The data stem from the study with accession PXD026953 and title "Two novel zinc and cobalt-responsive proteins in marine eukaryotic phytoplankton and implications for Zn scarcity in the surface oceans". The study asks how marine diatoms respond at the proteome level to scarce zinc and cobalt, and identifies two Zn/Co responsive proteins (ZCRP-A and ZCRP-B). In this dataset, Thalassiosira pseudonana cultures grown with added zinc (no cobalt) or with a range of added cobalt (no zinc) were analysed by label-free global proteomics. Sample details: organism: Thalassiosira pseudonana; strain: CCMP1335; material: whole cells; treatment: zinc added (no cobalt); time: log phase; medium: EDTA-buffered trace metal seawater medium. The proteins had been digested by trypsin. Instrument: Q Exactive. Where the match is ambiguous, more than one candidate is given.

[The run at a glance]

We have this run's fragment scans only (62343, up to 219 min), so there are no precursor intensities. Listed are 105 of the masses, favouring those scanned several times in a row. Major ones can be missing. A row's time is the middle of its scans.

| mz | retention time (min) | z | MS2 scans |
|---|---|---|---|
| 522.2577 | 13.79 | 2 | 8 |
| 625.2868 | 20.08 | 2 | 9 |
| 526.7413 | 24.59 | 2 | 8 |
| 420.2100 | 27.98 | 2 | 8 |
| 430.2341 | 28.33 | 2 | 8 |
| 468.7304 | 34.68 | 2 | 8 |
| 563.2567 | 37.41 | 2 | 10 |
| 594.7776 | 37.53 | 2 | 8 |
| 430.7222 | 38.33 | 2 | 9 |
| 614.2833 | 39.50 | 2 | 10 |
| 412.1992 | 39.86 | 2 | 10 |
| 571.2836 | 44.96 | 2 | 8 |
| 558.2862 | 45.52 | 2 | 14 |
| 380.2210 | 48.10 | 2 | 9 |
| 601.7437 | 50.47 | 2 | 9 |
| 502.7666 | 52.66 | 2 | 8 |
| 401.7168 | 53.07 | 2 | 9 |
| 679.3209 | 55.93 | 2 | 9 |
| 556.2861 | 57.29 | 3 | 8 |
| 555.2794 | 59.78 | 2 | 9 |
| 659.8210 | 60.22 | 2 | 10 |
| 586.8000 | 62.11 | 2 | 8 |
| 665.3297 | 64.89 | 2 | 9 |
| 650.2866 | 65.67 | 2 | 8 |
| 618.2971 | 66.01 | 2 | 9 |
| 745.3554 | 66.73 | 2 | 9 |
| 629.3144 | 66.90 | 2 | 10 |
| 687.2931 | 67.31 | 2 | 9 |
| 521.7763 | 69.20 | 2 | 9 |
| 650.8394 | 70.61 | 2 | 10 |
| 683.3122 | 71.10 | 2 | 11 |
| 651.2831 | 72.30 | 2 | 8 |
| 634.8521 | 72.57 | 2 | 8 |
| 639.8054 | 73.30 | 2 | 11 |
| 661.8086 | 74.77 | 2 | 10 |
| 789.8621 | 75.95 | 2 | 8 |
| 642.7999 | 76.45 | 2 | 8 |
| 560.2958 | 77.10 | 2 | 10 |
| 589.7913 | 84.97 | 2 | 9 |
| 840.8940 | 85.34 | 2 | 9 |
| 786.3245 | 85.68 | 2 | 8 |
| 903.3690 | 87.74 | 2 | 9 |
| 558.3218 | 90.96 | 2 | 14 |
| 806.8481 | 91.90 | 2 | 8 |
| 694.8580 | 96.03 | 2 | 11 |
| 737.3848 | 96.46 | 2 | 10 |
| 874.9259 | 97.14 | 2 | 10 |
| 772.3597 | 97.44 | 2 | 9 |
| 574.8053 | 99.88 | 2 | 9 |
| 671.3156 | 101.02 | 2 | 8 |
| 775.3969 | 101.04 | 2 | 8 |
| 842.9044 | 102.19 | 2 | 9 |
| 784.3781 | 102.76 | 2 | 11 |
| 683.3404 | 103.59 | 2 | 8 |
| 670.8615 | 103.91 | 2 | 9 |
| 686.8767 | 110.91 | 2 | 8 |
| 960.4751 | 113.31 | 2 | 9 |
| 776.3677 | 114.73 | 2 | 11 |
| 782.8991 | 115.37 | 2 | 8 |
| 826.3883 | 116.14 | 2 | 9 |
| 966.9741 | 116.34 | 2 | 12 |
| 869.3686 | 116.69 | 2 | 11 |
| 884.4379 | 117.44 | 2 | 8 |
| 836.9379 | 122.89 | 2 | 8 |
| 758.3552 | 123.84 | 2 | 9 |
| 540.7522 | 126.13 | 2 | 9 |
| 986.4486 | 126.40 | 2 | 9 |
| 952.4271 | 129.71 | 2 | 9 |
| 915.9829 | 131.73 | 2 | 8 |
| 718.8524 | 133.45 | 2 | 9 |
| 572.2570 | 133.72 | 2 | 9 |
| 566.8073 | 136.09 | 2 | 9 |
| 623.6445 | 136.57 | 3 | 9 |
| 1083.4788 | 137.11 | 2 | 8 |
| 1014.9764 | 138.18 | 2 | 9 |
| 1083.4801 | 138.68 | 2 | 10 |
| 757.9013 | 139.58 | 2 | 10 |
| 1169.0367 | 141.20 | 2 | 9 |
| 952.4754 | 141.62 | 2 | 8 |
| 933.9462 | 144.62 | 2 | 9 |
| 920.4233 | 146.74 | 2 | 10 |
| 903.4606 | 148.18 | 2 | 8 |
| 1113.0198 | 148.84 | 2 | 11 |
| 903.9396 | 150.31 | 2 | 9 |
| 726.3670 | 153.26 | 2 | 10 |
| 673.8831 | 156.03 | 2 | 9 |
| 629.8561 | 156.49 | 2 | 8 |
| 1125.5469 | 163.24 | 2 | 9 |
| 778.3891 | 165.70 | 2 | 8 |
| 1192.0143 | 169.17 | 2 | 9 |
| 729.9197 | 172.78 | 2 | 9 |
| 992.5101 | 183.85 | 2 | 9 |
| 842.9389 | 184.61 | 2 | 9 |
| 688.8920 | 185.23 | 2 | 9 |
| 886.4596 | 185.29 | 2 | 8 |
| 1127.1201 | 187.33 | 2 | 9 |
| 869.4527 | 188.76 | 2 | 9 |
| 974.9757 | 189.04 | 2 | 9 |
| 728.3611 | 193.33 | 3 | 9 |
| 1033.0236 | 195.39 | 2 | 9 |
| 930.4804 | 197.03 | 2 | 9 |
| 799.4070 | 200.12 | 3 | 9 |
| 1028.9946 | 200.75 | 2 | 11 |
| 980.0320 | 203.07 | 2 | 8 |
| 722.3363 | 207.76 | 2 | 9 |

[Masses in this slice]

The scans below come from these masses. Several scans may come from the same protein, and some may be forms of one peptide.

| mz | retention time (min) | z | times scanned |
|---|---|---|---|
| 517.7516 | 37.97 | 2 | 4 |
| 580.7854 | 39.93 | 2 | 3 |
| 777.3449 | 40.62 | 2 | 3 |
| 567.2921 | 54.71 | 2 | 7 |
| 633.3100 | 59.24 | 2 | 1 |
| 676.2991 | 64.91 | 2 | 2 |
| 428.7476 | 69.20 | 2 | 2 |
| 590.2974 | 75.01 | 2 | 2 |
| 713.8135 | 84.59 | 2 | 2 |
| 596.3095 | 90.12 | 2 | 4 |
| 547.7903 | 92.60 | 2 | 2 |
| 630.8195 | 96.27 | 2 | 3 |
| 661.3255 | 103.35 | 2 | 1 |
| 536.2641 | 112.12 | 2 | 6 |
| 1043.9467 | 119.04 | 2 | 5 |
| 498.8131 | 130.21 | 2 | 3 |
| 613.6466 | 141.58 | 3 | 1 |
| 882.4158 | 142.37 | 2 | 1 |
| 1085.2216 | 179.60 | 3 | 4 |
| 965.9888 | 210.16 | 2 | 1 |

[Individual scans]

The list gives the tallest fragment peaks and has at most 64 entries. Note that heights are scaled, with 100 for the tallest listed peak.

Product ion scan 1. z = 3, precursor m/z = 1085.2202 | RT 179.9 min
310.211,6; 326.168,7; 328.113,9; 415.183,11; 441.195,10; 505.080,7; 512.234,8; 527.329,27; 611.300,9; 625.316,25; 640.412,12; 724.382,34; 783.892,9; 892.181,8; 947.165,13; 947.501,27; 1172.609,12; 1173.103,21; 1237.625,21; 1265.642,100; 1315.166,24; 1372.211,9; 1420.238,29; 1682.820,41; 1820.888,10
Assignments:
527.329 y(5)
640.412 y(6)
1682.820 y(16)
1172.609 y(23)^2
1265.642 y(25)^2
1315.166 y(26)^2
1420.238 y(28)^2
415.183 b(4)
512.234 b(5)
625.316 b(6)
724.382 b(7)
310.211 internal PLV
326.168 internal DPL
328.113 internal DDP
441.195 internal LDDP
1173.103 y(23)^2+i
Peptide call: ALDDPLVGEGGVVLVHPTC[Carbamidomethyl]GPTQADDIPGVVR 90%
From: sulfate adenylyltransferase (THAPSDRAFT_1326, B8BQL7, Thalassiosira pseudonana)

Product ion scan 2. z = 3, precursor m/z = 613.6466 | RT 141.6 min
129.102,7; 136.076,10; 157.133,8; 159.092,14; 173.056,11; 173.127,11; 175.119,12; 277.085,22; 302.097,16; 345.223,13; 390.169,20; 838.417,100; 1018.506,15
Assignments:
175.119 y(1)
345.223 y(3)
1018.506 y(10)
173.056 b(2)
302.097 b(3)
Peptide call: DGEIGVLHADGTTLDLGR 90%
From: Glutamine--fructose-6-phosphate aminotransferase [isomerizing] (THAPSDRAFT_39696, B8BVN5, Thalassiosira pseudonana)

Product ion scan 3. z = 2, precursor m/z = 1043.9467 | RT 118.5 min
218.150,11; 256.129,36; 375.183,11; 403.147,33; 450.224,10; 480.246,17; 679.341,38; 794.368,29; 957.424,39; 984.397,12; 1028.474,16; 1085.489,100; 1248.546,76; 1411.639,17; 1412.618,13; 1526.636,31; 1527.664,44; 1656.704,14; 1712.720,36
Assignments:
218.150 y(2)
480.246 y(4)
679.341 y(6)
794.368 y(7)
957.424 y(8)
1028.474 y(9)
1085.489 y(10)
1248.546 y(11)
1411.639 y(12)
1526.636 y(13)
1712.720 y(15)
375.183 b(4)
256.129 b(3)-H2O
984.397 b(9)-H2O
403.147 internal TGED
Peptide call: SSVTGEDYYGAYDAQDFAK 99%
From: sulfate adenylyltransferase (THAPSDRAFT_1326, B8BQL7, Thalassiosira pseudonana)

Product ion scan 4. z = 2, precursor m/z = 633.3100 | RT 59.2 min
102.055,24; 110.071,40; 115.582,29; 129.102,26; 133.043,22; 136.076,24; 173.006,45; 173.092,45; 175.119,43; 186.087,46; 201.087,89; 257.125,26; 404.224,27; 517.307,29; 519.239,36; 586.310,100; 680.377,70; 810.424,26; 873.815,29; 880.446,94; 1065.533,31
Assignments:
175.119 y(1)
404.224 y(3)
517.307 y(4)
680.377 y(5)
880.446 y(7)
1065.533 y(9)
201.087 b(2)
173.092 a(2)
186.087 internal GQ
257.125 internal GQA
102.055 Imm-E
136.076 Imm-Y
Peptide call: AEGQAEYLQTR 99%
From: Succinate dehydrogenase [ubiquinone] iron-sulfur subunit, mitochondrial (SDH1, B8BYI4, Thalassiosira pseudonana)

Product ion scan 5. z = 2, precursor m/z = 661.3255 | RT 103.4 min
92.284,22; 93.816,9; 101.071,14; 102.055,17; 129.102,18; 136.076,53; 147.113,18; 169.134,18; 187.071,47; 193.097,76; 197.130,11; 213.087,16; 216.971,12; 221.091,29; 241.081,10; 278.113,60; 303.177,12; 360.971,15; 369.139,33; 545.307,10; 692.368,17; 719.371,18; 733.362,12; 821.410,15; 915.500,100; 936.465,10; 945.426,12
Assignments:
147.113 y(1)
719.371 y(7)
915.500 y(9)
221.091 b(2)
278.113 b(3)
129.102 y(1)-H2O
193.097 a(2)
169.134 internal PV-CO
187.071 internal GE
197.130 internal PV
102.055 Imm-E
136.076 Imm-Y
Peptide call: GYGEPVAMEGALK 90%
From: Glutamine--fructose-6-phosphate aminotransferase [isomerizing] (THAPSDRAFT_39696, B8BVN5, Thalassiosira pseudonana)

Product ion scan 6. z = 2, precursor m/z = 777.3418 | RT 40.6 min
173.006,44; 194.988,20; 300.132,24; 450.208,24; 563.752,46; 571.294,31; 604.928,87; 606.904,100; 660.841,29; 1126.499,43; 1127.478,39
Assignments:
571.294 y(5)
1126.499 y(10)
563.752 y(10)^2
300.132 b(4)
Peptide call: QGGGQPPMDDPNQGR 60%
From: Uncharacterized protein (THAPSDRAFT_4225, B8C199, Thalassiosira pseudonana), if the peptide is right

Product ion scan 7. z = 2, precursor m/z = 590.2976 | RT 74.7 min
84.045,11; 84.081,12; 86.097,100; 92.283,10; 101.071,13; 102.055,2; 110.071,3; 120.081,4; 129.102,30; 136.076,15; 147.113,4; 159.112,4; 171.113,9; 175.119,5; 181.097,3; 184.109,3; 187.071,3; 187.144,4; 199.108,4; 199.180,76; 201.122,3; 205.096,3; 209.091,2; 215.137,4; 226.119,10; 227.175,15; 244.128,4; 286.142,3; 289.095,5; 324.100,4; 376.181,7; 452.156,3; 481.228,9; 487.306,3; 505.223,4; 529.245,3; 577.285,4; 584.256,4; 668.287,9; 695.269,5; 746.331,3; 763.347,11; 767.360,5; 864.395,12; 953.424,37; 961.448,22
Assignments:
147.113 y(1)
376.181 y(3)
505.223 y(4)
668.287 y(5)
767.360 y(6)
953.424 y(8)
227.175 b(2)
129.102 y(1)-H2O
244.128 y(2)-H2O
199.180 a(2)
171.113 internal IG
187.071 internal GE
84.045 Imm-E-H2O
84.081 Imm-K-NH3
86.097 Imm-L/I
102.055 Imm-E
136.076 Imm-Y
Peptide call: LIGEVYENDK 99%
From: Glutamine--fructose-6-phosphate aminotransferase [isomerizing] (THAPSDRAFT_39696, B8BVN5, Thalassiosira pseudonana)
Another precursor seems to contribute: DKYC[Carbamidomethyl]QLPTGEC[Carbamidomethyl]NKR (3+, m/z 590.27): y(1) 175.119, y(4) 577.285, y(6) 763.347, y(7) 864.395, y(8) 961.448

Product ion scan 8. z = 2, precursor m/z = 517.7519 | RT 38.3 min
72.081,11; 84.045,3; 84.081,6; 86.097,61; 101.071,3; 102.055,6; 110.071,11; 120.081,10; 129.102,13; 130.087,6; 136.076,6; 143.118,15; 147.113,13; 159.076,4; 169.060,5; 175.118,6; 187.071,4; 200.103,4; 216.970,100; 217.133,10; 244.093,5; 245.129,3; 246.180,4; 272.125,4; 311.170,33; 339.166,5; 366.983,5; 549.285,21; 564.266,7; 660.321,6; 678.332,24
Assignments:
147.113 y(1)
246.180 y(2)
549.285 y(5)
678.332 y(6)
187.071 b(2)
244.093 b(3)
129.102 y(1)-H2O
130.087 y(1)-NH3
660.321 y(6)-H2O
169.060 b(2)-H2O
339.166 b(4)-H2O
102.055 a(1)
159.076 a(2)
72.081 Imm-V
84.045 Imm-E-H2O
84.081 Imm-K-NH3
86.097 Imm-L/I
Peptide call: EGGIESSEVK 99%
From: Coatomer subunit delta (COP5, B8BV63, Thalassiosira pseudonana)

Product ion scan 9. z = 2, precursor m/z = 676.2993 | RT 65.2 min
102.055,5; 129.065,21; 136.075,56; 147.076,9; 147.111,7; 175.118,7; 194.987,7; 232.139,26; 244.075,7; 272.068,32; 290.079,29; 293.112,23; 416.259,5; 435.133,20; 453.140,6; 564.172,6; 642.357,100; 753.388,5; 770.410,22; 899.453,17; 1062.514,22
Assignments:
175.118 y(1)
232.139 y(2)
416.259 y(4)
642.357 y(6)
770.410 y(7)
899.453 y(8)
1062.514 y(9)
290.079 b(2)
453.140 b(3)
753.388 y(7)-NH3
272.068 b(2)-H2O
435.133 b(3)-H2O
564.172 b(4)-H2O
102.055 a(1)
293.112 internal YE
136.075 Imm-Y
Peptide call: EC[Carbamidomethyl]YEQPEAIGR 99%
From: Glutamine--fructose-6-phosphate aminotransferase [isomerizing] (THAPSDRAFT_39696, B8BVN5, Thalassiosira pseudonana)

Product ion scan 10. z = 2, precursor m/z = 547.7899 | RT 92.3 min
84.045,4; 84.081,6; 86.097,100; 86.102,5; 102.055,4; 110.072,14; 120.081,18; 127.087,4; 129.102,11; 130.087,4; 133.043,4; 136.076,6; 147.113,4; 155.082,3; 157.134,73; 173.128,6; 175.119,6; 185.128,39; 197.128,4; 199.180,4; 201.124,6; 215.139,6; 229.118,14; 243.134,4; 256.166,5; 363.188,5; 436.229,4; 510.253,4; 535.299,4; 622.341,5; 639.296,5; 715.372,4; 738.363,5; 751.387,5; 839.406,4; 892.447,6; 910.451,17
Assignments:
147.113 y(1)
363.188 y(3)
510.253 y(4)
639.296 y(5)
738.363 y(6)
839.406 y(7)
910.451 y(8)
185.128 b(2)
256.166 b(3)
129.102 y(1)-H2O
130.087 y(1)-NH3
892.447 y(8)-H2O
157.134 a(2)
173.128 internal TV-CO
201.124 internal TV
229.118 internal VE
84.045 Imm-E-H2O
84.081 Imm-K-NH3
86.097 Imm-L/I
102.055 Imm-E
120.081 Imm-F
Peptide call: AIATVEFTDK 99%
From: sulfate adenylyltransferase (THAPSDRAFT_1326, B8BQL7, Thalassiosira pseudonana)

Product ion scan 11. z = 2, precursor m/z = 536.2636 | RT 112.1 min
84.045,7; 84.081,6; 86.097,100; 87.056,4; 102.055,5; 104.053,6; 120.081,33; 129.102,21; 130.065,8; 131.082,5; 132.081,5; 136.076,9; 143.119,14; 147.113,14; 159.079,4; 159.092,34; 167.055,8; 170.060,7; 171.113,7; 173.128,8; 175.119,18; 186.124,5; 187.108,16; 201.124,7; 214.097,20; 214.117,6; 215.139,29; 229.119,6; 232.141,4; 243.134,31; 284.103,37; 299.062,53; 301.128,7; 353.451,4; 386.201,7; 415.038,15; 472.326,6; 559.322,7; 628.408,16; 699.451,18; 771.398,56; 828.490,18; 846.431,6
Assignments:
175.119 y(1)
232.141 y(2)
559.322 y(5)
771.398 y(7)
386.201 y(7)^2
301.128 b(2)
284.103 b(2)-NH3
86.097 Imm-L/I
87.056 Imm-N
159.092 Imm-W
Peptide call: WNPDDIVGR 95%
From: Uncharacterized protein (THAPSDRAFT_10661, B8CE63, Thalassiosira pseudonana)

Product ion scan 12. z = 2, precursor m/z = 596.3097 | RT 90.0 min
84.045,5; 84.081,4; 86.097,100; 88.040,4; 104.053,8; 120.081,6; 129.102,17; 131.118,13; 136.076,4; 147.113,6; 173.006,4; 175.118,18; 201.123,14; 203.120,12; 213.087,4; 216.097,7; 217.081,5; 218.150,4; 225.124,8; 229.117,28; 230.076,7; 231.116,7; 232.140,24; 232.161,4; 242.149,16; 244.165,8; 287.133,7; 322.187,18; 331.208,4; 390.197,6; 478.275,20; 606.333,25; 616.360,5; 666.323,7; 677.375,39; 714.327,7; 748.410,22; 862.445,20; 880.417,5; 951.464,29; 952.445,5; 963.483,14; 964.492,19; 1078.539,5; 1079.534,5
Assignments:
175.118 y(1)
232.140 y(2)
331.208 y(3)
478.275 y(4)
606.333 y(5)
677.375 y(6)
748.410 y(7)
862.445 y(8)
963.483 y(9)
1078.539 y(10)
229.117 b(2)
201.123 a(2)
216.097 internal TN
217.081 internal DT
287.133 internal TNA
84.045 Imm-Q-NH3
86.097 Imm-L/I
88.040 Imm-D
120.081 Imm-F
1079.534 y(10)+i
Peptide call: LDTNAAQFVGR 99%
From: Uncharacterized protein (THAPSDRAFT_10661, B8CE63, Thalassiosira pseudonana)

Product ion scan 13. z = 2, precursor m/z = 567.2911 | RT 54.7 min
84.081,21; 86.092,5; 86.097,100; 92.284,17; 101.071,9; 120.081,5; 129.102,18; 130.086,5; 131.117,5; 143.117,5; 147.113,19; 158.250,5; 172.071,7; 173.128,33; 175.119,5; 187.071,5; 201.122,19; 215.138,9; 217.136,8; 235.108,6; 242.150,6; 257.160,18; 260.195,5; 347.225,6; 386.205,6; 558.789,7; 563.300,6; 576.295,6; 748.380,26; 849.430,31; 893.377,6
Assignments:
147.113 y(1)
260.195 y(2)
347.225 y(3)
563.300 y(5)
748.380 y(7)
849.430 y(8)
172.071 b(3)
386.205 b(5)
129.102 y(1)-H2O
130.086 y(1)-NH3
173.128 internal SI-CO
201.122 internal SI
215.138 internal LT
84.081 Imm-K-NH3
86.097 Imm-L/I
101.071 Imm-Q
Peptide call: GGGLTGQTDSIK 99%
From: Small ribosomal subunit protein uS9c (rps9, A0T0Z6, Thalassiosira pseudonana)

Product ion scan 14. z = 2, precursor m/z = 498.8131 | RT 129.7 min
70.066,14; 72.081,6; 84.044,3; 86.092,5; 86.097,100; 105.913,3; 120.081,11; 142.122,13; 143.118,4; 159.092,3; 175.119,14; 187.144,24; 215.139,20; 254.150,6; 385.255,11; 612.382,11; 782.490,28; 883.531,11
Assignments:
175.119 y(1)
385.255 y(3)
782.490 y(7)
883.531 y(8)
215.139 b(2)
254.150 b(3)-H2O
187.144 a(2)
70.066 Imm-P
86.097 Imm-L/I
Peptide call: ITGLNLPIR 99%
From: sulfate adenylyltransferase (THAPSDRAFT_1326, B8BQL7, Thalassiosira pseudonana)

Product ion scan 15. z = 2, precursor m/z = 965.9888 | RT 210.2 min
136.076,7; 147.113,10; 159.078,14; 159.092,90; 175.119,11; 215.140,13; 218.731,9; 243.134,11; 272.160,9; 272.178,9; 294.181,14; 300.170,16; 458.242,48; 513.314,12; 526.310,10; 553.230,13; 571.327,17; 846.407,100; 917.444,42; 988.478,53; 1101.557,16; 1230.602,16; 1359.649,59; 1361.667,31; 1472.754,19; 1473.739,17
Assignments:
147.113 y(1)
294.181 y(2)
846.407 y(6)
917.444 y(7)
988.478 y(8)
1101.557 y(9)
1230.602 y(10)
1359.649 y(11)
1472.754 y(12)
159.078 b(2)
272.160 b(3)
458.242 b(4)
571.327 b(5)
215.140 internal IE-CO
243.134 internal IE
272.178 internal LW-CO
300.170 internal LW
553.230 internal PYYE
136.076 Imm-Y
159.092 Imm-W
Peptide call: TGLWIEELAAPYYEFK at M+1 99%
From: DJ-1/PfpI domain-containing protein (THAPS_6979, B5YN08, Thalassiosira pseudonana)

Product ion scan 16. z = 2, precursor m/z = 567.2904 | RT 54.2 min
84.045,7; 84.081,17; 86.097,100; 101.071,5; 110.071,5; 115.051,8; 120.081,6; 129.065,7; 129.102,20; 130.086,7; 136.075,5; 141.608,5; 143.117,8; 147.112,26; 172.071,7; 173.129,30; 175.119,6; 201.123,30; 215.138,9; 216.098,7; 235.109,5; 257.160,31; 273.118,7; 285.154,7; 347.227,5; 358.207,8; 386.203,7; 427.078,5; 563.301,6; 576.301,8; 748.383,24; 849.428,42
Same precursor as scan 13. Shared peaks include scan 13's b(3), b(5), y(1), y(3), y(5), y(7) and y(8).
Assignments:
147.112 y(1)
347.227 y(3)
563.301 y(5)
748.383 y(7)
849.428 y(8)
115.051 b(2)
172.071 b(3)
285.154 b(4)
386.203 b(5)
129.102 y(1)-H2O
130.086 y(1)-NH3
257.160 a(4)
358.207 a(5)
173.129 internal SI-CO
201.123 internal SI
215.138 internal LT
84.045 Imm-Q-NH3
84.081 Imm-K-NH3
86.097 Imm-L/I
101.071 Imm-Q
Peptide call: GGGLTGQTDSIK 99%
From: Small ribosomal subunit protein uS9c (rps9, A0T0Z6, Thalassiosira pseudonana)

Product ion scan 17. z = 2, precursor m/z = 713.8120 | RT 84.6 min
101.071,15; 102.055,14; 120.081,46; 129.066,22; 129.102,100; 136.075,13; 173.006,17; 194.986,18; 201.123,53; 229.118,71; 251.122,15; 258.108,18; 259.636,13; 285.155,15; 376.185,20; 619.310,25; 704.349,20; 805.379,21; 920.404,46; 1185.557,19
Assignments:
619.310 y(7)
805.379 y(9)
920.404 y(10)
229.118 b(2)
376.185 b(3)
201.123 a(2)
101.071 internal AG-CO
129.066 internal AG
258.108 internal ADA
102.055 Imm-E
120.081 Imm-F
Peptide call: VEFMDADAGTGTGR 90%
From: 40S ribosomal protein S28 (THAPSDRAFT_38925, B8CGJ9, Thalassiosira pseudonana)

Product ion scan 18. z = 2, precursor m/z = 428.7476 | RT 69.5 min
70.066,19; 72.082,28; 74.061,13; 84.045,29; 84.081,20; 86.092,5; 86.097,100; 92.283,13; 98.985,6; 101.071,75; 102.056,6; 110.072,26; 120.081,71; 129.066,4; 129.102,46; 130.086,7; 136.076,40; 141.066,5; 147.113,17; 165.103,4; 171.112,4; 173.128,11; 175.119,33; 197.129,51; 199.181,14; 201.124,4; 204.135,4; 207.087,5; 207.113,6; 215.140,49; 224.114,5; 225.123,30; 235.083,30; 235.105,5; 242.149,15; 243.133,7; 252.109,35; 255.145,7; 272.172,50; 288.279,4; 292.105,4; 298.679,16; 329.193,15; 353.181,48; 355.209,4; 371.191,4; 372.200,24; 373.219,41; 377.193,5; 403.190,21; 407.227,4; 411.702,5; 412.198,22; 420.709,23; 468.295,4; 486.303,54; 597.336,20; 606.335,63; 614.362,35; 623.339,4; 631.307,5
Assignments:
175.119 y(1)
272.172 y(2)
373.219 y(3)
486.303 y(4)
614.362 y(5)
243.133 b(2)
371.191 b(3)
255.145 y(2)-NH3
355.209 y(3)-H2O
468.295 y(4)-H2O
597.336 y(5)-NH3
298.679 y(5)-H2O^2
225.123 b(2)-H2O
353.181 b(3)-H2O
102.056 a(1)
215.140 a(2)
70.066 Imm-P
74.061 Imm-T
84.045 Imm-E-H2O
86.097 Imm-L/I
101.071 Imm-Q
Peptide call: ELQLTPR 85%
From: sulfate adenylyltransferase (THAPSDRAFT_1326, B8BQL7, Thalassiosira pseudonana)

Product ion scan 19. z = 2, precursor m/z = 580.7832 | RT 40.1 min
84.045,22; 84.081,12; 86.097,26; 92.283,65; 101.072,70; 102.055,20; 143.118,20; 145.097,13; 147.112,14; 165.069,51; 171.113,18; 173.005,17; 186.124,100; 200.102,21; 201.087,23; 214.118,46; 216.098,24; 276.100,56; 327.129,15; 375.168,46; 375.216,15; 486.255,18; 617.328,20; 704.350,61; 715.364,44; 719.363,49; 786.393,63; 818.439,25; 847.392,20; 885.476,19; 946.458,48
Assignments:
147.112 y(1)
375.216 y(3)
715.364 y(6)
786.393 y(7)
885.476 y(8)
276.100 b(2)
375.168 b(3)
486.255 y(4)-NH3
84.045 Imm-E-H2O
84.081 Imm-K-NH3
101.072 Imm-Q
102.055 Imm-E
Peptide call: M[Oxidation]QVAPDQEVK 99%
From: Glutamine--fructose-6-phosphate aminotransferase [isomerizing] (THAPSDRAFT_39696, B8BVN5, Thalassiosira pseudonana)

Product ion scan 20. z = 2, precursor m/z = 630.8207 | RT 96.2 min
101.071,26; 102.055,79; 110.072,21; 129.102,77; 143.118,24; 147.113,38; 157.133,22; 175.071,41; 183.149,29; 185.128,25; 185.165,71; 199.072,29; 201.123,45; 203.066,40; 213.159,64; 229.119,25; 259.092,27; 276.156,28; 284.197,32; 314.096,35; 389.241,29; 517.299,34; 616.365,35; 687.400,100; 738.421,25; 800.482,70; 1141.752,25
Assignments:
147.113 y(1)
276.156 y(2)
389.241 y(3)
517.299 y(4)
616.365 y(5)
687.400 y(6)
800.482 y(7)
203.066 b(2)
129.102 y(1)-H2O
314.096 b(3)-H2O
175.071 a(2)
157.133 internal LA-CO
185.128 internal LA
259.092 internal EE
284.197 internal LAV
101.071 Imm-Q
102.055 Imm-E
Peptide call: DSEELAVQLEK 99%
From: DJ-1/PfpI domain-containing protein (THAPS_6979, B5YN08, Thalassiosira pseudonana)

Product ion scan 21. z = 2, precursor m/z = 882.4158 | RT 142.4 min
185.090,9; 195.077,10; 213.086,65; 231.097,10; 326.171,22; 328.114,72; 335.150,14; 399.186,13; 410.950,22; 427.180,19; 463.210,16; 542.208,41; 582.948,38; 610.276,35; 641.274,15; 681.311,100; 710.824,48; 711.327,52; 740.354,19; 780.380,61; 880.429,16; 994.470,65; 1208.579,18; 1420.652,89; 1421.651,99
Assignments:
335.150 y(2)
463.210 y(3)
610.276 y(4)
681.311 y(5)
780.380 y(6)
994.470 y(8)
1208.579 y(10)
1420.652 y(12)
710.824 y(12)^2
231.097 b(2)
213.086 b(2)-H2O
326.171 b(3)-H2O
328.114 internal PDD
427.180 internal PDDV
542.208 internal PDDVD
641.274 internal PDDVDV
711.327 y(12)^2+i
1421.651 y(12)+i
Peptide call: ETLPDDVDVVAFQC[Carbamidomethyl]R 99%
From: sulfate adenylyltransferase (THAPSDRAFT_1326, B8BQL7, Thalassiosira pseudonana)

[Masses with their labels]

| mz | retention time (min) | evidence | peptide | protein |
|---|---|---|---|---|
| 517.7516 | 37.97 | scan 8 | EGGIESSEVK | COP5 |
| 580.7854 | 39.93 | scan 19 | M[Oxidation]QVAPDQEVK | Glutamine--fructose-6-phosphate aminotransferase [isomerizing] (B8BVN5) |
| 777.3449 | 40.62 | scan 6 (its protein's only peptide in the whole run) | QGGGQPPMDDPNQGR (uncertain) | Uncharacterized protein (B8C199), if the peptide is right (rests on one peptide) |
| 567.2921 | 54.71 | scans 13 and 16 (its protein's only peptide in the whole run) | GGGLTGQTDSIK | rps9 (rests on one peptide) |
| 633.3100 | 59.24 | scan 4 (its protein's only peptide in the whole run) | AEGQAEYLQTR | SDH1 (rests on one peptide) |
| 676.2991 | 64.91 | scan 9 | EC[Carbamidomethyl]YEQPEAIGR | Glutamine--fructose-6-phosphate aminotransferase [isomerizing] (B8BVN5) |
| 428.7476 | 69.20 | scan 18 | ELQLTPR | sulfate adenylyltransferase (B8BQL7) |
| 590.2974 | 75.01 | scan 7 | LIGEVYENDK | Glutamine--fructose-6-phosphate aminotransferase [isomerizing] (B8BVN5) |
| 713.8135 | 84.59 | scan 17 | VEFMDADAGTGTGR | 40S ribosomal protein S28 (B8CGJ9) |
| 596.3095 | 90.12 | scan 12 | LDTNAAQFVGR | Uncharacterized protein (B8CE63) |
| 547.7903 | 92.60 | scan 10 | AIATVEFTDK | sulfate adenylyltransferase (B8BQL7) |
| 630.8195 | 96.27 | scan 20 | DSEELAVQLEK | DJ-1/PfpI domain-containing protein (B5YN08) |
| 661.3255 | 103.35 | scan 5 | GYGEPVAMEGALK | Glutamine--fructose-6-phosphate aminotransferase [isomerizing] (B8BVN5) |
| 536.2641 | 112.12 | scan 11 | WNPDDIVGR | Uncharacterized protein (B8CE63) |
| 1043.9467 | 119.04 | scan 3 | SSVTGEDYYGAYDAQDFAK | sulfate adenylyltransferase (B8BQL7) |
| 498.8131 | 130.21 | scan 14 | ITGLNLPIR | sulfate adenylyltransferase (B8BQL7) |
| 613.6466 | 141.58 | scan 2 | DGEIGVLHADGTTLDLGR | Glutamine--fructose-6-phosphate aminotransferase [isomerizing] (B8BVN5) |
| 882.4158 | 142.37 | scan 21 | ETLPDDVDVVAFQC[Carbamidomethyl]R | sulfate adenylyltransferase (B8BQL7) |
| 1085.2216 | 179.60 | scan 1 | ALDDPLVGEGGVVLVHPTC[Carbamidomethyl]GPTQADDIPGVVR | sulfate adenylyltransferase (B8BQL7) |
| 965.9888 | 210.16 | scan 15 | TGLWIEELAAPYYEFK at M+1 | DJ-1/PfpI domain-containing protein (B5YN08) |

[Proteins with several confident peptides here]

- Scans 1, 3, 10, 14, 18 and 21: 6 peptides of sulfate adenylyltransferase (THAPSDRAFT_1326, B8BQL7, Thalassiosira pseudonana). These scans cover residues 60-66, 133-142, 181-189, 201-215, 229-260 and 319-337 of its 409 residues.
- Scans 2, 5, 7, 9 and 19: 5 peptides of Glutamine--fructose-6-phosphate aminotransferase [isomerizing] (THAPSDRAFT_39696, B8BVN5, Thalassiosira pseudonana). These scans cover residues 134-143, 213-240, 253-263 and 482-494 of its 622 residues.
- Scans 11 and 12: 2 peptides of Uncharacterized protein (THAPSDRAFT_10661, B8CE63, Thalassiosira pseudonana). These scans cover residues 336-355 of its 664 residues.
- Scans 15 and 20: 2 peptides of DJ-1/PfpI domain-containing protein (THAPS_6979, B5YN08, Thalassiosira pseudonana). These scans cover residues 40-55 and 182-192 of its 247 residues.